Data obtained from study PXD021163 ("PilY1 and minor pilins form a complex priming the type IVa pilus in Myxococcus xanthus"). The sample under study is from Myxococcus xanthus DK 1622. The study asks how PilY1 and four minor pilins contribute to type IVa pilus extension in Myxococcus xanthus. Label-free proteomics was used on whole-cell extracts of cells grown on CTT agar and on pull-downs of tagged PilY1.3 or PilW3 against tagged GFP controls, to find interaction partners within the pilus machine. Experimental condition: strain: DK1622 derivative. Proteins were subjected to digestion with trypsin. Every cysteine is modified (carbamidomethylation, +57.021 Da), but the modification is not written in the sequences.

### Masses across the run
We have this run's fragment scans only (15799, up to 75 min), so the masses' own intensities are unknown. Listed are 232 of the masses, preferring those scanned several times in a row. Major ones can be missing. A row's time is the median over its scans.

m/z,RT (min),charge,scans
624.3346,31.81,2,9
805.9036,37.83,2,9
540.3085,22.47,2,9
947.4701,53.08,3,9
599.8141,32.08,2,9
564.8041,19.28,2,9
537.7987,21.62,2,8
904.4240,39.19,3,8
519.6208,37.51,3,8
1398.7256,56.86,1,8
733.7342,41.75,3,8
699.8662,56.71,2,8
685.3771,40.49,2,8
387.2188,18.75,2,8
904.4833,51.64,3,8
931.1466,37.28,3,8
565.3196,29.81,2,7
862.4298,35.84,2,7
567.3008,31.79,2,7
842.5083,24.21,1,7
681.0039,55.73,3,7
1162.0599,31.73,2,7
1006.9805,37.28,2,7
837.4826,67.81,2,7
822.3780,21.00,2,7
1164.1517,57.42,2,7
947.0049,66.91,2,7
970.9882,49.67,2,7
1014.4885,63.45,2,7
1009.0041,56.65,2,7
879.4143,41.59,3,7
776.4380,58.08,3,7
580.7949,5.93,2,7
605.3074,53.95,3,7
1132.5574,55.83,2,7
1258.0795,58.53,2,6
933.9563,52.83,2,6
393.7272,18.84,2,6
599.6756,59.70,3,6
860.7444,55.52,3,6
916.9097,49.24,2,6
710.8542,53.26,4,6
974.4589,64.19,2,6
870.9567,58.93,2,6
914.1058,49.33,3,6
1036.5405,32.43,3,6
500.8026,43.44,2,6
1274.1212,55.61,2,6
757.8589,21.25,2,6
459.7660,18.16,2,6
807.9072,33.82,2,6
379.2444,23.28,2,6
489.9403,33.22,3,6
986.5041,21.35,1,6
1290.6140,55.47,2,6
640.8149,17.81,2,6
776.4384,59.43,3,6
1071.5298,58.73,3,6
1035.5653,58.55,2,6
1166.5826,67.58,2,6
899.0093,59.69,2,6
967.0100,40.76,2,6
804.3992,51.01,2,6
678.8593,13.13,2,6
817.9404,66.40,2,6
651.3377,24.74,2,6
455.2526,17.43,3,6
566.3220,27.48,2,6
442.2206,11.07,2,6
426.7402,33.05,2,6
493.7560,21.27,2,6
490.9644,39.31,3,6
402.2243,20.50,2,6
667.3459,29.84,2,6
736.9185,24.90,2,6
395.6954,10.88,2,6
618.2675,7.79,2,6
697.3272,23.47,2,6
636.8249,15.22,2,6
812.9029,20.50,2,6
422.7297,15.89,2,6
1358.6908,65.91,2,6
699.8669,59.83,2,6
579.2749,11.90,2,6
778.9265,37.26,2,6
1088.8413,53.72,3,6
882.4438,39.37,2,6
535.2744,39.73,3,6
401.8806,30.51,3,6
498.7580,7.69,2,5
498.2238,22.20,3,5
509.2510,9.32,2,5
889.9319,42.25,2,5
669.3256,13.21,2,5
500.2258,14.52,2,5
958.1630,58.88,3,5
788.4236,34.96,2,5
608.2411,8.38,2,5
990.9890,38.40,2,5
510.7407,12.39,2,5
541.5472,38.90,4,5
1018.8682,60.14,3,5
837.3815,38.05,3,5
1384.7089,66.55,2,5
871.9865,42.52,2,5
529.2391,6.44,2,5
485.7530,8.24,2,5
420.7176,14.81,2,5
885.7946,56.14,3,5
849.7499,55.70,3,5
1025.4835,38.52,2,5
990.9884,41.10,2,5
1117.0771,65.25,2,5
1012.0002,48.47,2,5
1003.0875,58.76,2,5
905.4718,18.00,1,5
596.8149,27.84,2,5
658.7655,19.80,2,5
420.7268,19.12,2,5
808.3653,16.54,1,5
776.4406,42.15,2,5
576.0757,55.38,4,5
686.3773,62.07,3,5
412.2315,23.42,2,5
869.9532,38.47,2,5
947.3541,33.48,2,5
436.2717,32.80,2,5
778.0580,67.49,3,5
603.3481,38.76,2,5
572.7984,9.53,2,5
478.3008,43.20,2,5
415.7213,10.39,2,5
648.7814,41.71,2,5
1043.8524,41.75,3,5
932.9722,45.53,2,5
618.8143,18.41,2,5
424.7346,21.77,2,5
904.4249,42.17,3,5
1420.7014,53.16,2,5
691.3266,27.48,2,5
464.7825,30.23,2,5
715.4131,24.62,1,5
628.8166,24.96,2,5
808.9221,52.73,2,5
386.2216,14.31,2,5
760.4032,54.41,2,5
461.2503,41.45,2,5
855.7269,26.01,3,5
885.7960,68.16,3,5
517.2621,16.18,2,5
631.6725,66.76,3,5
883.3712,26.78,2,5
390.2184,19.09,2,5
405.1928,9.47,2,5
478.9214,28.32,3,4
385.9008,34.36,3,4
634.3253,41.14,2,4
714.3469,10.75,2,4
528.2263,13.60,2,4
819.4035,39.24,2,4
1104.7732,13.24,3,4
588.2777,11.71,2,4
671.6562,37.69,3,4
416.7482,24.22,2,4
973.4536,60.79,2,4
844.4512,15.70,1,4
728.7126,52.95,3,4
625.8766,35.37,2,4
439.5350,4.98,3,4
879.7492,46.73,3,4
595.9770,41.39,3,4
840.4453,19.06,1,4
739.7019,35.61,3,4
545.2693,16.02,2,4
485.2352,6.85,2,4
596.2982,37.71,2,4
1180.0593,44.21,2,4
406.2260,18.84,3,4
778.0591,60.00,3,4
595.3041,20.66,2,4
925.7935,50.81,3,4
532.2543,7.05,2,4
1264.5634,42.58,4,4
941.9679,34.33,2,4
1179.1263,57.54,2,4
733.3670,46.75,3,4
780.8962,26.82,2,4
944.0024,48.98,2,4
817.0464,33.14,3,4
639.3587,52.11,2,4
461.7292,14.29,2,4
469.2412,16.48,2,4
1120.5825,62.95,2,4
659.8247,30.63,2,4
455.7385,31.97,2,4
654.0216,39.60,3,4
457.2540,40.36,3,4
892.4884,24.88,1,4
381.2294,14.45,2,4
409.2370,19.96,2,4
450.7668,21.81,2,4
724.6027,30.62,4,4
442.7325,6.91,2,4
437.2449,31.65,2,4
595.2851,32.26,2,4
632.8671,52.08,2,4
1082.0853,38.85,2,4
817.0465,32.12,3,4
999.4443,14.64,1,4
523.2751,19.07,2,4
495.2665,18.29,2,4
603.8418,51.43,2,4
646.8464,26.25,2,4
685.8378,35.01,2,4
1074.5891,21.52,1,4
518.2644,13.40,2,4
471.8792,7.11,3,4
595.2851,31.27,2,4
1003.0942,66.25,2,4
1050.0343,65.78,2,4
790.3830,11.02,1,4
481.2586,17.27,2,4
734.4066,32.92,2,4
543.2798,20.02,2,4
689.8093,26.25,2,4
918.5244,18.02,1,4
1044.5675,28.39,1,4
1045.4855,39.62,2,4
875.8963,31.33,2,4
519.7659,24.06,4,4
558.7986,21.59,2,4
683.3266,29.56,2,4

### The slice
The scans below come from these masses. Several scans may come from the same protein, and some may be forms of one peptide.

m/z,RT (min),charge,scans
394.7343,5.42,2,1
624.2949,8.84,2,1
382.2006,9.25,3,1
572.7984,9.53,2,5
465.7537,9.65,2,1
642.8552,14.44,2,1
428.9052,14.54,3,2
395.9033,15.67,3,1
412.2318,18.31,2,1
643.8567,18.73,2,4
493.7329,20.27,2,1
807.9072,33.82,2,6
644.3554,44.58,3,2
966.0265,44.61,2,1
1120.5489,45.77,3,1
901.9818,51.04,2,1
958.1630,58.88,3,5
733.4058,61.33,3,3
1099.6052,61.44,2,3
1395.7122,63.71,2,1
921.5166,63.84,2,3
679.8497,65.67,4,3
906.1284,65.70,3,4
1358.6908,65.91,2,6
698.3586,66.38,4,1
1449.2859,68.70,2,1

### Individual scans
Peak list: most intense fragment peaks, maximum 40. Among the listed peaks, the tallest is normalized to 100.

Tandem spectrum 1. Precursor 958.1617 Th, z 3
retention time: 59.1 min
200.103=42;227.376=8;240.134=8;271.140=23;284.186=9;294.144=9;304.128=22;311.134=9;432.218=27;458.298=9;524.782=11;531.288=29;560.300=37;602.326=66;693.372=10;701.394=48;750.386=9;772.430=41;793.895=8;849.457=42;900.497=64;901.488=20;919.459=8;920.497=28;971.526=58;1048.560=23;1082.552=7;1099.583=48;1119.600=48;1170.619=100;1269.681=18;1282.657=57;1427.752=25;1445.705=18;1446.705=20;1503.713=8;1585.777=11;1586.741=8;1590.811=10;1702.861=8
Leading candidate: REIFFGVAQAYYGTVAQAQAVAVQER (99%)
Assignments:
  1170.62 y(11)
  602.33 y(5)
  900.50 y(8)
  971.53 y(9)
  1282.66 b(11)
  1119.60 b(10)
  701.39 y(6)
  1099.58 y(10)
  849.46 b(7)
  200.10 int(AQ)
  772.43 y(7)
  560.30 b(10)^2
  531.29 y(4)
  920.50 b(8)
  432.22 y(3)
  1427.75 y(14)
  271.14 int(AQA)
  1048.56 b(9)
  1446.71 b(12) isotope
  1445.71 b(12)
  1269.68 y(12)
  524.78 b(9)^2
  1585.78 b(14)-H2O
  1590.81 y(15)
  693.37 b(5)
  750.39 b(6)
  1702.86 b(15)
  1082.55 y(10)-NH3

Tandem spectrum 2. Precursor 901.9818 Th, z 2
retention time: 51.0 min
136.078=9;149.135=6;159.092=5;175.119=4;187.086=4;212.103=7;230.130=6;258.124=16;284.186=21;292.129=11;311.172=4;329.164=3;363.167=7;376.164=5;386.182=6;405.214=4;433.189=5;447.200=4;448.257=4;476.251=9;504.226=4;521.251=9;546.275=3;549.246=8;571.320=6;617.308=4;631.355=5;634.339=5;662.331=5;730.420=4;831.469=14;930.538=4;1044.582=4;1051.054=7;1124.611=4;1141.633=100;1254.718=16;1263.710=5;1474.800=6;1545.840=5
Leading candidate: AWAGYLPNVTVNGAITR (99%)
Assignments:
  1141.63 y(11)
  1254.72 y(12)
  258.12 b(2)
  831.47 y(8)
  292.13 int(AGY)
  136.08 immonium Y
  521.25 a(5)
  549.25 b(5)
  212.10 int(PN)
  230.13 a(2)
  571.32 y(11)^2
  1474.80 y(14)
  386.18 b(4)
  159.09 immonium W
  631.36 y(6)
  662.33 b(6)
  634.34 a(6)
  1545.84 y(15)
  175.12 y(1)
  930.54 y(9)
  1124.61 y(11)-NH3
  405.21 int(AGYL)
  730.42 y(7)
  311.17 int(PNV)
  1044.58 y(10)
  329.16 b(3)

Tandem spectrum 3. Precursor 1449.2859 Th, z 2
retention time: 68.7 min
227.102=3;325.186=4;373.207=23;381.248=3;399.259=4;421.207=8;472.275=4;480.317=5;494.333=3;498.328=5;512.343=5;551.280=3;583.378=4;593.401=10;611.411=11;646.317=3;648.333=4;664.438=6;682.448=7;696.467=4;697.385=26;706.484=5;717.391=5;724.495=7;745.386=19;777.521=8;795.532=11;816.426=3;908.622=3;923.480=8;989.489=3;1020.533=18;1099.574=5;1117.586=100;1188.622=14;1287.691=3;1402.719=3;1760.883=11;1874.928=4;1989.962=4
Leading candidate: LVLATLLALDNPNFDVAPPPEPQVPEK (99%)
Assignments:
  1117.59 y(10)
  697.39 y(6)
  373.21 y(3)
  1020.53 y(9)
  1188.62 y(11)
  611.41 b(6)
  1760.88 y(16)
  795.53 b(8)
  593.40 b(6)-H2O
  923.48 y(8)
  421.21 int(PPPE)
  777.52 b(8)-H2O
  724.50 b(7)
  480.32 b(5)-H2O
  706.48 b(7)-H2O
  498.33 b(5)
  1099.57 y(10)-H2O
  325.19 int(PQV)
  1989.96 y(18)
  399.26 int(LATL)
  472.28 y(4)
  648.33 int(PPEPQV)
  1874.93 y(17)
  908.62 b(9)
  551.28 int(PEPQV)
  1287.69 y(12)
  227.10 int(PE)
  1402.72 y(13)
  646.32 int(PPPEPQ)

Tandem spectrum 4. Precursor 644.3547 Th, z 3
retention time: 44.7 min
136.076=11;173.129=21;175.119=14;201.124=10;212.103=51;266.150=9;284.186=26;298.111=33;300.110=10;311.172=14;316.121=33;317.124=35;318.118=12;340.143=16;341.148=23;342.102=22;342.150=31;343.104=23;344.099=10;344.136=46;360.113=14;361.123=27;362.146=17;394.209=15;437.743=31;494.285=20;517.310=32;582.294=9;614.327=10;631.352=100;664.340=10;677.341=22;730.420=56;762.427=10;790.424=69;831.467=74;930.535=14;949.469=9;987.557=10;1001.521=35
Relative to scan 2, the neutral mass is about 128.09 Da heavier. The peaks in common include scan 2's y(1), y(6), y(7), y(8) and y(9). Moved by the same mass: scan 2's b(5) to 677.34 (b(6) here), b(6) to 790.42 (b(7) here).
Leading candidate: KAWAGYLPNVTVNGAITR (90%)
Assignments:
  631.35 y(6)
  831.47 y(8)
  790.42 b(7)
  730.42 y(7)
  212.10 int(PN)
  1001.52 b(9)
  517.31 y(5)
  677.34 b(6)
  173.13 int(VT-CO)
  930.54 y(9)
  175.12 y(1)
  311.17 int(PNV)
  136.08 immonium Y
  762.43 a(7)
  614.33 y(6)-NH3
  201.12 int(VT)

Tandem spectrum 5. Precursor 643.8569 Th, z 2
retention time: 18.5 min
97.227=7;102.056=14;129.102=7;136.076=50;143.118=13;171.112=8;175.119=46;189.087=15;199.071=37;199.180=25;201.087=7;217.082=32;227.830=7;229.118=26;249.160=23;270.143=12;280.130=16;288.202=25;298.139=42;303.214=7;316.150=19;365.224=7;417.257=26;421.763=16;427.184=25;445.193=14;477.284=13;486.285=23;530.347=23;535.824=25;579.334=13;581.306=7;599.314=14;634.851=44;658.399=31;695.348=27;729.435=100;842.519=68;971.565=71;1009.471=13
Leading candidate: ESVELAQINKR (99%)
Assignments:
  729.44 y(6)
  971.57 y(8)
  842.52 y(7)
  175.12 y(1)
  634.85 precursor-H2O^2
  298.14 b(3)-H2O
  199.07 b(2)-H2O
  217.08 b(2)
  658.40 y(5)
  229.12 int(VE)
  417.26 y(3)
  535.82 y(9)^2
  427.18 b(4)-H2O
  486.29 y(8)^2
  316.15 b(3)
  421.76 y(7)^2
  189.09 a(2)
  102.06 a(1)
  445.19 b(4)
  477.28 y(8)-H2O^2
  579.33 y(10)^2
  365.22 y(6)^2
  303.21 y(2)

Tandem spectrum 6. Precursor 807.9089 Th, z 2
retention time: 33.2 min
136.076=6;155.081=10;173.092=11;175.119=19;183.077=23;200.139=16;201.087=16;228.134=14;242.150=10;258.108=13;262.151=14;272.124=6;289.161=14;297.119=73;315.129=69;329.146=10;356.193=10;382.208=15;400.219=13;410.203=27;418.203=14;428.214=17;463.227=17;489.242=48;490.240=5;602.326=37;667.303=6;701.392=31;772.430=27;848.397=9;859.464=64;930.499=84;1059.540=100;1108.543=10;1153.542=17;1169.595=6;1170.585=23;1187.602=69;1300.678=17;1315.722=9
Leading candidate: EANLQEASAVIAENR (99%)
Assignments:
  1059.54 y(10)
  930.50 y(9)
  297.12 b(3)-H2O
  315.13 b(3)
  1187.60 y(11)
  859.46 y(8)
  489.24 y(4)
  602.33 y(5)
  701.39 y(6)
  410.20 b(4)-H2O
  772.43 y(7)
  183.08 b(2)-H2O
  1170.59 y(11)-NH3
  175.12 y(1)
  1300.68 y(12)
  428.21 b(4)
  201.09 b(2)
  200.14 int(NL-CO)
  289.16 y(2)
  418.20 y(3)
  228.13 int(NL)
  258.11 int(QE)
  400.22 a(4)
  173.09 a(2)
  329.15 int(QEA)
  356.19 int(NLQ)
  242.15 int(LQ)
  1169.60 y(11)-H2O
  667.30 b(6)-H2O

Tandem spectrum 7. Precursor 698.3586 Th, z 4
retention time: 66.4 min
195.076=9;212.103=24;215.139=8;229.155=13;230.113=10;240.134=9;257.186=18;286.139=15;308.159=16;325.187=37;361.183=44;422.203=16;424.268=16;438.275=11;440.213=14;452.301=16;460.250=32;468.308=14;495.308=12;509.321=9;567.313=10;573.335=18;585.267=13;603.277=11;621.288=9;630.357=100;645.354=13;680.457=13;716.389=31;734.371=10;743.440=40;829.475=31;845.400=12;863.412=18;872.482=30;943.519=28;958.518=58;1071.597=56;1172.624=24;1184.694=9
Leading candidate: EGVATYLEVADANTALTQAEIGLVGER (99%)
Assignments:
  630.36 y(6)
  361.18 y(3)
  743.44 y(7)
  460.25 y(4)
  872.48 y(8)
  943.52 y(9)
  1172.62 y(11)
  212.10 int(TQ-H2O)
  863.41 b(8)
  573.34 y(5)
  286.14 b(3)
  440.21 b(5)-H2O
  845.40 b(8)-H2O
  603.28 b(6)-H2O
  734.37 b(7)
  230.11 int(TQ)
  621.29 b(6)
  215.14 int(LT)

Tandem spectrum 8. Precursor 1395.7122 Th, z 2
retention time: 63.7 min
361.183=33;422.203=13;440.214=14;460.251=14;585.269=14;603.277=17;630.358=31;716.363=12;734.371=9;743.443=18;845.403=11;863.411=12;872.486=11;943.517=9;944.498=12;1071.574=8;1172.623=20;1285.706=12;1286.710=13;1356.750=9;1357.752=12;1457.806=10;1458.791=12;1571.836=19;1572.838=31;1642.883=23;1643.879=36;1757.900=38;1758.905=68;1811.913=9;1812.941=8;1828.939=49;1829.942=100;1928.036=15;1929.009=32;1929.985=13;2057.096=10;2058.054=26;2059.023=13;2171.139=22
The same neutral mass as scan 7, in a different charge state, but 3 min earlier. The peaks in common include scan 7's b(8), y(3), y(4), y(6), y(7), y(8), y(9) and y(11).
Leading candidate: EGVATYLEVADANTALTQAEIGLVGER (99%)
Assignments:
  1829.94 y(18) isotope
  1758.91 y(17) isotope
  1828.94 y(18)
  1757.90 y(17)
  1643.88 y(16) isotope
  361.18 y(3)
  1572.84 y(15) isotope
  630.36 y(6)
  1642.88 y(16)
  1172.62 y(11)
  1571.84 y(15)
  743.44 y(7)
  603.28 b(6)-H2O
  1928.04 y(19)
  460.25 y(4)
  440.21 b(5)-H2O
  1286.71 y(12) isotope
  1285.71 y(12)
  1357.75 y(13) isotope
  863.41 b(8)
  716.36 b(7)-H2O
  872.49 y(8)
  845.40 b(8)-H2O
  1457.81 y(14)
  734.37 b(7)
  1356.75 y(13)
  943.52 y(9)
  1811.91 y(18)-NH3
  1071.57 y(10)

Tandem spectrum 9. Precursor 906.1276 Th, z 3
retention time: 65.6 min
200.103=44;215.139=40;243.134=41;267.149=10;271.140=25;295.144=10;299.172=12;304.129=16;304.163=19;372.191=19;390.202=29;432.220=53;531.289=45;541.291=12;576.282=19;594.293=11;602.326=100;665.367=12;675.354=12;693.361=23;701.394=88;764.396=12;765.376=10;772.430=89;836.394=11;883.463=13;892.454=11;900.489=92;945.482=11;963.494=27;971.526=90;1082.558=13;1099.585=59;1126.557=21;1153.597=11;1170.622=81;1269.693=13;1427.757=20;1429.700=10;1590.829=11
Compared with scan 1, this peptide measures about 156.10 Da lighter. Shared peaks include scan 1's y(7), y(8), y(9), y(10), y(11), y(12), y(14) and y(15). Shifted by that mass: scan 1's b(6) to 594.29 (b(5) here), b(7) to 693.36 (b(6) here), b(8) to 764.40 (b(7) here), b(9) to 892.45 (b(8) here), b(10) to 963.49 (b(9) here).
Leading candidate: EIFFGVAQAYYGTVAQAQAVAVQER (99%)
Assignments:
  602.33 y(5)
  900.49 y(8)
  971.53 y(9)
  772.43 y(7)
  701.39 y(6)
  1170.62 y(11)
  1099.59 y(10)
  432.22 y(3)
  531.29 y(4)
  200.10 int(AQ)
  243.13 b(2)
  215.14 a(2)
  390.20 b(3)
  963.49 b(9)
  271.14 int(AQA)
  693.36 b(6)
  1126.56 b(10)
  1427.76 y(14)
  372.19 b(3)-H2O
  304.16 y(2)
  576.28 b(5)-H2O
  1269.69 y(12)
  883.46 y(8)-NH3
  1082.56 y(10)-NH3
  764.40 b(7)
  541.29 y(10)-H2O^2
  299.17 int(VAQ)
  665.37 a(6)
  675.35 b(6)-H2O
  945.48 b(9)-H2O
  1590.83 y(15)
  594.29 b(5)
  1153.60 y(11)-NH3
  892.45 b(8)
  267.15 int(FF-CO)
  295.14 int(FF)

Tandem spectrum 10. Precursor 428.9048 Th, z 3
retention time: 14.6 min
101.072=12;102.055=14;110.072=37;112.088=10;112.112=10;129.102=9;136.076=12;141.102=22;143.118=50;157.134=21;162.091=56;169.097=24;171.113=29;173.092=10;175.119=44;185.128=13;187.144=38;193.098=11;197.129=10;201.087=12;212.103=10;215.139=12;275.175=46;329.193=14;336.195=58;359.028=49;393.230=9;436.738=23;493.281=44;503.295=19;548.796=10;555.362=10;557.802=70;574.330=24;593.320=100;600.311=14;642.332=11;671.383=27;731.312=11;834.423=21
Leading candidate: VAELNVEQARR (99%)
Assignments:
  593.32 y(10)^2
  557.80 y(9)^2
  143.12 a(2)
  175.12 y(1)
  493.28 y(8)^2
  171.11 b(2)
  436.74 y(7)^2
  102.06 immonium E
  101.07 immonium Q
  642.33 y(5)-NH3
  548.80 y(9)-H2O^2
  112.09 immonium R-NH3

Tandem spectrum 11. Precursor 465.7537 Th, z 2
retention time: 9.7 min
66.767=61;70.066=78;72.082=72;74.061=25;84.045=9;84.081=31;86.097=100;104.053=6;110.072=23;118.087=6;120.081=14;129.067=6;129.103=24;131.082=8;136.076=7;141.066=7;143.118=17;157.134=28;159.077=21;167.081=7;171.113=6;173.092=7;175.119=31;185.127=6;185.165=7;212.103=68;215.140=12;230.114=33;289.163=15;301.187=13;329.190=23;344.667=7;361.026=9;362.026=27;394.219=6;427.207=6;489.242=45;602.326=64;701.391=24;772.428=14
Against scan 6, this peptide measures about 684.31 Da lighter. Recurring here: that scan's y(1), y(2), y(4), y(5), y(6) and y(7).
Leading candidate: ASAVIAENR (99%)
Assignments:
  86.10 immonium L/I
  72.08 immonium V
  212.10 b(3)-H2O
  602.33 y(5)
  489.24 y(4)
  230.11 b(3)
  175.12 y(1)
  157.13 int(IA-CO)
  701.39 y(6)
  159.08 b(2)
  143.12 int(AV-CO)
  289.16 y(2)
  772.43 y(7)
  84.05 immonium E-H2O
  131.08 a(2)
  141.07 b(2)-H2O
  185.13 int(IA)
  171.11 int(AV)

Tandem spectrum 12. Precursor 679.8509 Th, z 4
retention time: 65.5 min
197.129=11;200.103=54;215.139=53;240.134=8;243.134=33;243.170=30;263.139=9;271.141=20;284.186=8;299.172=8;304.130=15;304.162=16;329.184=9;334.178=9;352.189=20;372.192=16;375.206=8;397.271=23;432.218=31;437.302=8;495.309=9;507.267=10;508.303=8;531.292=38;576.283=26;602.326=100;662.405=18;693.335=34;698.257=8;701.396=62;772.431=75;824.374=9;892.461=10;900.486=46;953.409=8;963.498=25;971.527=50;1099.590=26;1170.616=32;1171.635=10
Same neutral mass as scan 9, at another charge and at about the same time. Shared peaks include scan 9's y(4), y(5), y(6), y(7), y(8), y(9), y(10) and y(11).
Leading candidate: EIFFGVAQAYYGTVAQAQAVAVQER (99%)
Assignments:
  602.33 y(5)
  772.43 y(7)
  701.40 y(6)
  200.10 int(AQ)
  215.14 a(2)
  971.53 y(9)
  900.49 y(8)
  531.29 y(4)
  243.13 b(2)
  1170.62 y(11)
  432.22 y(3)
  576.28 b(5)-H2O
  1099.59 y(10)
  963.50 b(9)
  271.14 int(AQA)
  372.19 b(3)-H2O
  304.16 y(2)
  892.46 b(8)
  329.18 int(GTVA)
  299.17 int(VAQ)
  375.21 int(FGVA)

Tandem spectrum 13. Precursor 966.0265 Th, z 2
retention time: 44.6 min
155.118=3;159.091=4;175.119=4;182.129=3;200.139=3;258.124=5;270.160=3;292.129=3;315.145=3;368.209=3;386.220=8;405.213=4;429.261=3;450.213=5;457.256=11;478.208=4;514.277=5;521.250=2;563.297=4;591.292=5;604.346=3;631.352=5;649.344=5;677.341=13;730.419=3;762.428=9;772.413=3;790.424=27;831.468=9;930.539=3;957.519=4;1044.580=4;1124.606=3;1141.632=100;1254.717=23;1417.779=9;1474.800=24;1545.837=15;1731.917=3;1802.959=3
The same neutral mass as scan 4, in a different charge state and at about the same time. The peaks in common include that scan's b(6), b(7), y(1), y(6), y(7), y(8) and y(9).
Leading candidate: KAWAGYLPNVTVNGAITR (99%)
Assignments:
  1141.63 y(11)
  790.42 b(7)
  1474.80 y(14)
  1254.72 y(12)
  1545.84 y(15)
  677.34 b(6)
  457.26 b(4)
  762.43 a(7)
  1417.78 y(13)
  831.47 y(8)
  386.22 b(3)
  258.12 int(AW)
  631.35 y(6)
  514.28 b(5)
  649.34 a(6)
  478.21 int(WAGY)
  405.21 int(AGYL)
  957.52 precursor-NH3^2
  159.09 immonium W
  175.12 y(1)
  1044.58 y(10)
  292.13 int(AGY)
  1802.96 y(17)
  1731.92 y(16)
  315.15 int(WAG)
  182.13 b(2)-H2O
  930.54 y(9)
  1124.61 y(11)-NH3
  200.14 b(2)
  730.42 y(7)
  429.26 a(4)
  772.41 b(7)-H2O
  368.21 b(3)-H2O

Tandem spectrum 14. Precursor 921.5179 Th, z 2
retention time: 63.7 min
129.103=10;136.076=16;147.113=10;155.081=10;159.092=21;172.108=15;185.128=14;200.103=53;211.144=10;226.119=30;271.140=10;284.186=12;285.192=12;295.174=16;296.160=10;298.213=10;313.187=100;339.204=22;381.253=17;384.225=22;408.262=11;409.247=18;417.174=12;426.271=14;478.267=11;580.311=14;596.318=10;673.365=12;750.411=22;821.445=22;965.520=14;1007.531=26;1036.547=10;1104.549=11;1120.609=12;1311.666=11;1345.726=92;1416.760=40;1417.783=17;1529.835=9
Leading candidate: QALIAPQLWAGIQAAYK (50%); QAIIAPQLWAGIQAAYK (50%)
Assignments (best match):
  313.19 b(3)
  1345.73 y(12)
  200.10 b(2)
  1416.76 y(13)
  226.12 int(PQ)
  1007.53 y(9)
  384.23 int(IQAA)
  750.41 y(7)
  339.20 int(PQL)
  821.45 y(8)
  159.09 immonium W
  409.25 b(4)-NH3
  295.17 b(3)-H2O
  136.08 immonium Y
  172.11 a(2)
  580.31 y(5)
  426.27 b(4)
  185.13 int(AL)
  285.19 a(3)
  1120.61 y(10)
  673.37 y(12)^2
  408.26 b(4)-H2O
  596.32 int(PQLWA)
  147.11 y(1)
  271.14 int(QAA)
  296.16 b(3)-NH3
  129.10 y(1)-H2O
  298.21 int(ALI)
  1529.84 y(14)

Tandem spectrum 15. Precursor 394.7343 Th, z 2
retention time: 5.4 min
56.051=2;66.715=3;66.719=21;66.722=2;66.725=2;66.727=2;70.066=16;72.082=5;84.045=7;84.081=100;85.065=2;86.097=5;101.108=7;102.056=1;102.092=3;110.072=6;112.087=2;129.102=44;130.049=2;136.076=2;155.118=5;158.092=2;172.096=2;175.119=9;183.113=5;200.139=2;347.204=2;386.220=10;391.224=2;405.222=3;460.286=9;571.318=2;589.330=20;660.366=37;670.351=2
Leading candidate: KAELTAR (99%)
Assignments:
  84.08 immonium K-NH3
  660.37 y(6)
  589.33 y(5)
  386.22 precursor-NH3^2
  175.12 y(1)
  460.29 y(4)
  84.05 immonium E-H2O
  101.11 a(1)
  183.11 b(2)-NH3
  86.10 immonium L/I
  112.09 immonium R-NH3
  347.20 y(3)
  571.32 y(5)-H2O
  200.14 b(2)
  158.09 y(1)-NH3
  102.06 immonium E

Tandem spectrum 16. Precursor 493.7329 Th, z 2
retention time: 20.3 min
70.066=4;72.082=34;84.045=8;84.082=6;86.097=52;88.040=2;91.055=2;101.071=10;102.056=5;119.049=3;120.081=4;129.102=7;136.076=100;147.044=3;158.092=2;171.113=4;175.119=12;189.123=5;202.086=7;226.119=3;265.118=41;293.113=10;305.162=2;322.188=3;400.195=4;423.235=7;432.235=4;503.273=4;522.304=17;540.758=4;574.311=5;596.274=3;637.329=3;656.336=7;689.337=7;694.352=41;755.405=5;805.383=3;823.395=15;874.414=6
Leading candidate: YEGDVTFR (99%)
Assignments:
  136.08 immonium Y
  265.12 a(2)
  694.35 y(6)
  72.08 immonium V
  522.30 y(4)
  823.40 y(7)
  175.12 y(1)
  293.11 b(2)
  84.05 immonium E-H2O
  423.24 y(3)
  102.06 immonium E
  120.08 immonium F
  805.38 y(7)-H2O
  322.19 y(2)
  637.33 y(5)
  305.16 y(2)-NH3
  88.04 immonium D
  158.09 y(1)-NH3
Apparently also in the isolation window: LGQDAAAWR (2+, m/z 494.25): b(2) 171.11, y(3) 432.24, y(4) 503.27, y(5) 574.31, y(6) 689.34, y(8) 874.41

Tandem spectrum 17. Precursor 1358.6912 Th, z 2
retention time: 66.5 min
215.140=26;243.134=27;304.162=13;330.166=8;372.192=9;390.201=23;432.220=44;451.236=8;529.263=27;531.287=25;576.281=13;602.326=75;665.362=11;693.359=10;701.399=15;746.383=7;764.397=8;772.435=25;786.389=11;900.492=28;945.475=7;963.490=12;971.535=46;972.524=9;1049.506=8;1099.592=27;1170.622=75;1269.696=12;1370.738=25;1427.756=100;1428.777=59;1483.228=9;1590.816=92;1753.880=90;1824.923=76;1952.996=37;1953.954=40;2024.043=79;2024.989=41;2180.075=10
Same neutral mass as scan 12, in a different charge state. Shared peaks include scan 12's y(4), y(5), y(6), y(7), y(8), y(9), y(10) and y(11).
Leading candidate: EIFFGVAQAYYGTVAQAQAVAVQER (99%)
Assignments:
  1427.76 y(14)
  1590.82 y(15)
  1753.88 y(16)
  2024.04 y(19)
  1824.92 y(17)
  1170.62 y(11)
  602.33 y(5)
  971.54 y(9)
  432.22 y(3)
  1953.00 y(18)
  900.49 y(8)
  243.13 b(2)
  1099.59 y(10)
  215.14 a(2)
  531.29 y(4)
  772.44 y(7)
  1370.74 y(13)
  390.20 b(3)
  701.40 y(6)
  304.16 y(2)
  576.28 b(5)-H2O
  963.49 b(9)
  1269.70 y(12)
  665.36 a(6)
  2180.08 y(21)
  693.36 b(6)
  372.19 b(3)-H2O
  764.40 b(7)
  451.24 int(FFGV)
  945.48 b(9)-H2O
  746.38 b(7)-H2O

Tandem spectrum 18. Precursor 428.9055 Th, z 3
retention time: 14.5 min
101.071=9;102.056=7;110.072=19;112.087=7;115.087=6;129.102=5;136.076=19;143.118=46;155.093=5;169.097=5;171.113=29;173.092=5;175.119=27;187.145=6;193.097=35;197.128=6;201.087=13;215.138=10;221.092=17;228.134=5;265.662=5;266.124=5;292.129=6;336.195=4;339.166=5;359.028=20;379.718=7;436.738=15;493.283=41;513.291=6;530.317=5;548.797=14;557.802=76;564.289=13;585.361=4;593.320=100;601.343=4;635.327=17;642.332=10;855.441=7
Same precursor as scan 10 and at about the same time. Recurring here: that scan's b(2), y(1), y(7)^2, y(8)^2, y(9)^2 and y(10)^2.
Leading candidate: VAELNVEQARR (99%)
Assignments:
  593.32 y(10)^2
  557.80 y(9)^2
  143.12 a(2)
  493.28 y(8)^2
  171.11 b(2)
  175.12 y(1)
  436.74 y(7)^2
  548.80 y(9)-H2O^2
  201.09 int(AE)
  642.33 y(5)-NH3
  101.07 immonium Q
  379.72 y(6)^2
  112.09 immonium R-NH3
  855.44 y(7)-NH3
  102.06 immonium E
  513.29 y(4)-NH3
  173.09 int(AE-CO)
  228.13 int(LN)
  265.66 y(4)^2
  530.32 y(4)

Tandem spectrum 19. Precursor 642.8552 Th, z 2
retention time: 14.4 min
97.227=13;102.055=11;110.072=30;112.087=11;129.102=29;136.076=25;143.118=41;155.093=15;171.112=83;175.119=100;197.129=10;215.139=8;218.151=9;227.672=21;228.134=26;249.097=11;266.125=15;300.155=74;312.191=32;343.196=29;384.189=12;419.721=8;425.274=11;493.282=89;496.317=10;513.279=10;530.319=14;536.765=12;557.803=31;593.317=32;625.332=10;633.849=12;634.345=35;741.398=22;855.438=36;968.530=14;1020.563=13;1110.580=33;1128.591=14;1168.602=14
The same neutral mass as scan 18, in a different charge state and at about the same time. The peaks in common include scan 18's b(2), y(1), y(4), y(8)^2, y(9)^2 and y(10)^2.
Leading candidate: VAELNVEQARR (99%)
Assignments:
  175.12 y(1)
  493.28 y(8)^2
  171.11 b(2)
  300.16 b(3)
  143.12 a(2)
  855.44 y(7)-NH3
  634.35 precursor-NH3^2
  1110.58 b(10)
  593.32 y(10)^2
  557.80 y(9)^2
  228.13 int(LN)
  741.40 y(6)-NH3
  1168.60 y(10)-NH3
  968.53 y(8)-NH3
  530.32 y(4)
  633.85 precursor-H2O^2
  102.06 immonium E
  112.09 immonium R-NH3
  513.28 y(4)-NH3

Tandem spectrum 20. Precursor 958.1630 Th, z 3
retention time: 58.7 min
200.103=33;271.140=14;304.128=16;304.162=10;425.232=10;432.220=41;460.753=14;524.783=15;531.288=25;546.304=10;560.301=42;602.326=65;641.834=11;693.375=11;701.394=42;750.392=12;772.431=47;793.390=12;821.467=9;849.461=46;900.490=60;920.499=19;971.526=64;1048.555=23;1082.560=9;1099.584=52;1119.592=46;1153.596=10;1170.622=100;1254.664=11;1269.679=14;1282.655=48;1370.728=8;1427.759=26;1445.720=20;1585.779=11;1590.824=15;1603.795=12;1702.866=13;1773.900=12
Same precursor as scan 1 and at about the same time. Shared peaks include that scan's y(6), y(7), y(8), y(9), y(10), y(11), y(14) and y(15).
Leading candidate: REIFFGVAQAYYGTVAQAQAVAVQER (99%)
Assignments:
  1170.62 y(11)
  602.33 y(5)
  971.53 y(9)
  900.49 y(8)
  1099.58 y(10)
  1282.66 b(11)
  772.43 y(7)
  1119.59 b(10)
  849.46 b(7)
  701.39 y(6)
  560.30 b(10)^2
  432.22 y(3)
  200.10 int(AQ)
  1427.76 y(14)
  531.29 y(4)
  1048.56 b(9)
  1445.72 b(12)
  920.50 b(8)
  1590.82 y(15)
  524.78 b(9)^2
  460.75 b(8)^2
  271.14 int(AQA)
  1702.87 b(15)
  1773.90 b(16)
  793.39 b(14)-H2O^2
  750.39 b(6)
  1603.80 b(14)
  1254.66 a(11)
  641.83 b(11)^2
  693.38 b(5)
  1585.78 b(14)-H2O
  1153.60 y(11)-NH3
  425.23 b(7)^2
  304.16 y(2)
  546.30 b(4)
  1082.56 y(10)-NH3
  821.47 a(7)
  1370.73 y(13)

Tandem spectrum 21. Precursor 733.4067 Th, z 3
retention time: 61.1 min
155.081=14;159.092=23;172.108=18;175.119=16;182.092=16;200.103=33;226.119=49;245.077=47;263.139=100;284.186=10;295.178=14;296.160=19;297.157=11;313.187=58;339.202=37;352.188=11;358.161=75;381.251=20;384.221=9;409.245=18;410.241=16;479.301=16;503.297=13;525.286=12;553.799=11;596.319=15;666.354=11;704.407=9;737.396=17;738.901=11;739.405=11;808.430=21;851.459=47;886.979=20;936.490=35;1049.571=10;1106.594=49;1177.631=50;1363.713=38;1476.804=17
Leading candidate: QALIAPQLWAGIQAAYKAER (50%); QAIIAPQLWAGIQAAYKAER (50%)
Assignments (best match):
  313.19 b(3)
  1177.63 y(11)
  226.12 int(PQ)
  1106.59 y(10)
  851.46 y(15)^2
  1363.71 y(12)
  339.20 int(PQL)
  936.49 y(8)
  200.10 b(2)
  159.09 immonium W
  808.43 y(7)
  886.98 y(16)^2
  296.16 b(3)-NH3
  409.25 b(4)-NH3
  172.11 a(2)
  1476.80 y(13)
  737.40 y(6)
  175.12 y(1)
  410.24 int(IAPQ)
  182.09 b(2)-H2O
  479.30 b(5)-H2O
  596.32 int(PQLWA)
  295.18 b(3)-H2O
  503.30 y(4)
  525.29 y(9)^2
  553.80 y(10)^2
  739.41 y(13)^2 isotope
  666.35 y(5)
  297.16 int(APQ)
  738.90 y(13)^2
  1049.57 y(9)
  704.41 b(7)-H2O

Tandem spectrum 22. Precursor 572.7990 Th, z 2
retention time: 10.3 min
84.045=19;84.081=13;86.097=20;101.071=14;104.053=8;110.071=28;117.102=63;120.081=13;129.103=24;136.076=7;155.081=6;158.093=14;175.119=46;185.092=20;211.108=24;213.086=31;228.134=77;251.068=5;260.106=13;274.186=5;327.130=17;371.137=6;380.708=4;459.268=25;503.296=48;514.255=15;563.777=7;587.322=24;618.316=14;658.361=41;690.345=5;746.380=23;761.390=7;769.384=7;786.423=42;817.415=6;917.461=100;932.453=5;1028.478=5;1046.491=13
Leading candidate: VQMQAQGQVR (99%)
Assignments:
  917.46 y(8)
  228.13 b(2)
  175.12 y(1)
  786.42 y(7)
  658.36 y(6)
  459.27 y(4)
  211.11 b(2)-NH3
  587.32 y(5)
  84.05 immonium Q-NH3
  101.07 immonium Q
  158.09 y(1)-NH3
  260.11 int(QM)
  104.05 immonium M
  274.19 y(2)

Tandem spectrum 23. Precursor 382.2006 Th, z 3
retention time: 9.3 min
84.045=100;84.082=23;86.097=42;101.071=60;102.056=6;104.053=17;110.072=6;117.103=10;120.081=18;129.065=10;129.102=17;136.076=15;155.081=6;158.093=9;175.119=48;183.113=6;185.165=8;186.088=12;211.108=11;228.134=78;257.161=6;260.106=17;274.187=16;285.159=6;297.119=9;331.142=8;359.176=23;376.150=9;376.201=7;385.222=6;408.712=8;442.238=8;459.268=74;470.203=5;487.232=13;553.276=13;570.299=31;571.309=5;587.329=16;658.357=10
The same neutral mass as scan 22, at another charge. Shared peaks include scan 22's b(2), y(1), y(2), y(4), y(5) and y(6).
Leading candidate: VQMQAQGQVR (99%)
Assignments:
  84.05 immonium Q-NH3
  228.13 b(2)
  459.27 y(4)
  101.07 immonium Q
  175.12 y(1)
  570.30 y(5)-NH3
  359.18 b(3)
  104.05 immonium M
  260.11 int(QM)
  587.33 y(5)
  274.19 y(2)
  487.23 b(4)
  186.09 int(QG)
  211.11 b(2)-NH3
  658.36 y(6)
  158.09 y(1)-NH3
  331.14 int(MQA)
  442.24 y(4)-NH3
  376.20 precursor-H2O^3
  257.16 y(2)-NH3
  385.22 y(3)-NH3
  470.20 b(4)-NH3

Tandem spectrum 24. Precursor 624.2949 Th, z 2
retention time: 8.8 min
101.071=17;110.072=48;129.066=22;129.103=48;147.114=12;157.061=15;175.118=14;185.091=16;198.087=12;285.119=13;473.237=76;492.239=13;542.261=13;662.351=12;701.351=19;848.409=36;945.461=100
Leading candidate: GASSPGEAVDTTR (99%)
Assignments:
  945.46 y(9)
  473.24 y(9)^2
  848.41 y(8)
  129.07 b(2)
  101.07 a(2)
  185.09 int(SP)
  175.12 y(1)
  285.12 b(4)-H2O
  492.24 y(4)
  662.35 y(6)
  198.09 b(3)-H2O

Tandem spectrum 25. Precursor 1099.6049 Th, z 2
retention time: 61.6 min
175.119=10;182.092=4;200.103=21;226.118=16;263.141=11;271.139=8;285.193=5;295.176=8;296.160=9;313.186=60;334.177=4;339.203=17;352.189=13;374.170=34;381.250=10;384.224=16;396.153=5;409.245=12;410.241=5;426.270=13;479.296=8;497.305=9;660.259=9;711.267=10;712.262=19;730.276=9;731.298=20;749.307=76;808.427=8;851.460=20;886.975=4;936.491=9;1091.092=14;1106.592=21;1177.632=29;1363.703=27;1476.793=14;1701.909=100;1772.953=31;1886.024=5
Leading candidate: QALIAPQLWAGIQAAYKAER (50%); QAIIAPQLWAGIQAAYKAER (50%)
Assignments (best match):
  1701.91 y(15)
  313.19 b(3)
  1772.95 y(16)
  1177.63 y(11)
  1363.70 y(12)
  1106.59 y(10)
  200.10 b(2)
  851.46 y(15)^2
  339.20 int(PQL)
  384.22 int(IQAA)
  226.12 int(PQ)
  1476.79 y(13)
  1091.09 precursor-NH3^2
  426.27 b(4)
  409.25 b(4)-NH3
  175.12 y(1)
  497.31 b(5)
  936.49 y(8)
  296.16 b(3)-NH3
  271.14 int(QAA)
  808.43 y(7)
  295.18 b(3)-H2O
  479.30 b(5)-H2O
  285.19 a(3)
  410.24 int(IAPQ)
  1886.02 y(17)
  182.09 b(2)-H2O
  886.98 y(16)^2

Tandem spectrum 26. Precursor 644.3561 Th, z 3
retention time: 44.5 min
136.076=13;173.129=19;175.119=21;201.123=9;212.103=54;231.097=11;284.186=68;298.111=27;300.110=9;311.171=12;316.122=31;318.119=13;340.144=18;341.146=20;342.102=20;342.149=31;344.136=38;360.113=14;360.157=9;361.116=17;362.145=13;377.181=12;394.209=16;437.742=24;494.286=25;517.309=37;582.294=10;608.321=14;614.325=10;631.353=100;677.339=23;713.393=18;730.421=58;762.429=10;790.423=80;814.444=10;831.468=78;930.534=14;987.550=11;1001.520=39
Same precursor as scan 4 and at about the same time. Shared peaks include scan 4's b(7), b(9), y(1), y(5), y(6), y(7), y(8) and y(9).
Leading candidate: KAWAGYLPNVTVNGAITR (90%)
Assignments:
  631.35 y(6)
  790.42 b(7)
  831.47 y(8)
  730.42 y(7)
  212.10 int(PN)
  1001.52 b(9)
  517.31 y(5)
  677.34 b(6)
  175.12 y(1)
  173.13 int(VT-CO)
  713.39 y(7)-NH3
  930.53 y(9)
  136.08 immonium Y
  311.17 int(PNV)
  614.33 y(6)-NH3
  814.44 y(8)-NH3
  762.43 a(7)
  201.12 int(VT)

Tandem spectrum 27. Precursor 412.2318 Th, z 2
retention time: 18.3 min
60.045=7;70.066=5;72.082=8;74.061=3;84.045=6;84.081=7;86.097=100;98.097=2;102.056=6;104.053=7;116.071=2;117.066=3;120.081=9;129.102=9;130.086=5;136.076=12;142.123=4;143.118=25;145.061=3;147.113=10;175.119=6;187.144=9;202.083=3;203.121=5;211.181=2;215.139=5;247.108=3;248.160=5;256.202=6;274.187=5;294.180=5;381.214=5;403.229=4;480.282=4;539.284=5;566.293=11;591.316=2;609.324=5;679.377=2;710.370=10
Leading candidate: LTEVSFK (99%)
Assignments:
  86.10 immonium L/I
  147.11 y(1)
  710.37 y(6)
  129.10 y(1)-H2O
  187.14 a(2)
  120.08 immonium F
  72.08 immonium V
  84.08 immonium K-NH3
  60.05 immonium S
  84.05 immonium E-H2O
  102.06 immonium E
  130.09 y(1)-NH3
  609.32 y(5)
  215.14 b(2)
  381.21 y(3)
  294.18 y(2)
  480.28 y(4)
  403.23 precursor-H2O^2
  74.06 immonium T
  591.32 y(5)-H2O

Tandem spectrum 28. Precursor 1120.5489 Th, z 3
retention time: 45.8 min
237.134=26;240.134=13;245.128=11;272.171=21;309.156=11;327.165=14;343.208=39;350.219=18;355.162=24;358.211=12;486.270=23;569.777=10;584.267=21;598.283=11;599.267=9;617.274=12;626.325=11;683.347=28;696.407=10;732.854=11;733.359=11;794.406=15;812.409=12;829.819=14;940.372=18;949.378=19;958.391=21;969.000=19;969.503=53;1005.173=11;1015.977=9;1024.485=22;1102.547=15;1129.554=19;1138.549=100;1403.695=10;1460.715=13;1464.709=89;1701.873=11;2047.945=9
Leading candidate: VETSEAPFLQPLPEQTQPTQPTQEGPADAPR (90%)
Assignments:
  1138.55 y(11)
  1464.71 y(14)
  343.21 y(3)
  683.35 y(7)
  355.16 int(PEQ)
  486.27 int(PFLQ)
  1024.49 y(19)^2
  272.17 y(2)
  584.27 int(PEQTQ)
  1129.55 y(21)^2
  1102.55 b(10)
  327.17 int(TQP)
  617.27 b(6)
  358.21 int(PFL)
  309.16 int(TQP-H2O)
  733.36 y(14)^2 isotope
  732.85 y(14)^2
  626.33 y(6)
  245.13 int(PF)
  569.78 y(11)^2
  696.41 int(PFLQPL)
  1015.98 y(19)-NH3^2
  599.27 b(6)-H2O

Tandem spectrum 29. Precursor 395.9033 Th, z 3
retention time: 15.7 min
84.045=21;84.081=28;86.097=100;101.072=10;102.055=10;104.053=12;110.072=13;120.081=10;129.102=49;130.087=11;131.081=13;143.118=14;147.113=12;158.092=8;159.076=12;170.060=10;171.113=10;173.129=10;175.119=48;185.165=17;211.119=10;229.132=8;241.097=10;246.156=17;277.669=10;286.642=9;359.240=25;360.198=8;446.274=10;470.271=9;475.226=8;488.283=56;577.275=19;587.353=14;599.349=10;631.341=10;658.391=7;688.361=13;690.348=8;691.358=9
Leading candidate: LKASQAVELAR (98%)
Assignments:
  86.10 immonium L/I
  488.28 y(4)
  175.12 y(1)
  84.08 immonium K-NH3
  359.24 y(3)
  84.05 immonium E-H2O
  246.16 y(2)
  587.35 y(5)
  143.12 int(AV-CO)
  131.08 int(AS-CO)
  159.08 int(AS)
  101.07 immonium Q
  102.06 immonium E
  171.11 int(AV)
  599.35 b(6)
  470.27 y(4)-H2O
  158.09 y(1)-NH3
  229.13 y(2)-NH3
  658.39 y(6)

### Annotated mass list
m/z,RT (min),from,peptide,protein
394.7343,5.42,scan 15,KAELTAR,Outer membrane efflux protein domain protein (Q1CYB4)
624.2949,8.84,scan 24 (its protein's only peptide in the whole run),GASSPGEAVDTTR,GYF domain-containing protein (Q1D8Q4) (rests on one peptide)
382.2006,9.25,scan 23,VQMQAQGQVR,Outer membrane efflux protein domain protein (Q1CYB4)
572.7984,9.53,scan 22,VQMQAQGQVR,Outer membrane efflux protein domain protein (Q1CYB4)
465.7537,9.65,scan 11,ASAVIAENR,Outer membrane efflux protein domain protein (Q1CYB4)
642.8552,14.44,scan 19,VAELNVEQARR,Outer membrane efflux protein domain protein (Q1CYB4)
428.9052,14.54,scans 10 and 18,VAELNVEQARR,Outer membrane efflux protein domain protein (Q1CYB4)
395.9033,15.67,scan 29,LKASQAVELAR,Outer membrane efflux protein domain protein (Q1CYB4)
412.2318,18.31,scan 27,LTEVSFK,Outer membrane efflux protein domain protein (Q1CYB4)
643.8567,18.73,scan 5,ESVELAQINKR,Outer membrane efflux protein domain protein (Q1CYB4)
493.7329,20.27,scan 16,YEGDVTFR,Ig-like domain-containing protein (Q1D0D4)
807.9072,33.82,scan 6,EANLQEASAVIAENR,Outer membrane efflux protein domain protein (Q1CYB4)
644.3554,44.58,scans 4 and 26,KAWAGYLPNVTVNGAITR,Outer membrane efflux protein domain protein (Q1CYB4)
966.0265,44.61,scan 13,KAWAGYLPNVTVNGAITR,Outer membrane efflux protein domain protein (Q1CYB4)
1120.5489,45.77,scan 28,VETSEAPFLQPLPEQTQPTQPTQEGPADAPR,Outer membrane efflux protein domain protein (Q1CYB4)
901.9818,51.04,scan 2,AWAGYLPNVTVNGAITR,Outer membrane efflux protein domain protein (Q1CYB4)
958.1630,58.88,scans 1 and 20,REIFFGVAQAYYGTVAQAQAVAVQER,Outer membrane efflux protein domain protein (Q1CYB4)
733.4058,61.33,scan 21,QALIAPQLWAGIQAAYKAER (I or L uncertain),Outer membrane efflux protein domain protein (Q1CYB4)
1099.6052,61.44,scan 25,QALIAPQLWAGIQAAYKAER (I or L uncertain),Outer membrane efflux protein domain protein (Q1CYB4)
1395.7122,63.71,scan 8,EGVATYLEVADANTALTQAEIGLVGER,Outer membrane efflux protein domain protein (Q1CYB4)
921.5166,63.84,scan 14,QALIAPQLWAGIQAAYK (I or L uncertain),Outer membrane efflux protein domain protein (Q1CYB4)
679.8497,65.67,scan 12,EIFFGVAQAYYGTVAQAQAVAVQER,Outer membrane efflux protein domain protein (Q1CYB4)
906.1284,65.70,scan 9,EIFFGVAQAYYGTVAQAQAVAVQER,Outer membrane efflux protein domain protein (Q1CYB4)
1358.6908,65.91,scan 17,EIFFGVAQAYYGTVAQAQAVAVQER,Outer membrane efflux protein domain protein (Q1CYB4)
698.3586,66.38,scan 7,EGVATYLEVADANTALTQAEIGLVGER,Outer membrane efflux protein domain protein (Q1CYB4)
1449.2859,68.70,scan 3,LVLATLLALDNPNFDVAPPPEPQVPEK,Outer membrane efflux protein domain protein (Q1CYB4)

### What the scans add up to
- Scans 1, 2, 3, 4, 5, 6, 7, 8, 9, 10, 11, 12, 13, 14, 15, 17, 18, 19, 20, 21, 22, 23, 25, 26, 27, 28 and 29: 17 peptides of Outer membrane efflux protein domain protein (MXAN_6487, Q1CYB4). These scans cover residues 53-70, 93-158, 210-236, 258-268, 316-330, 335-341, 359-369, 374-407 and 435-465 of its 467 residues.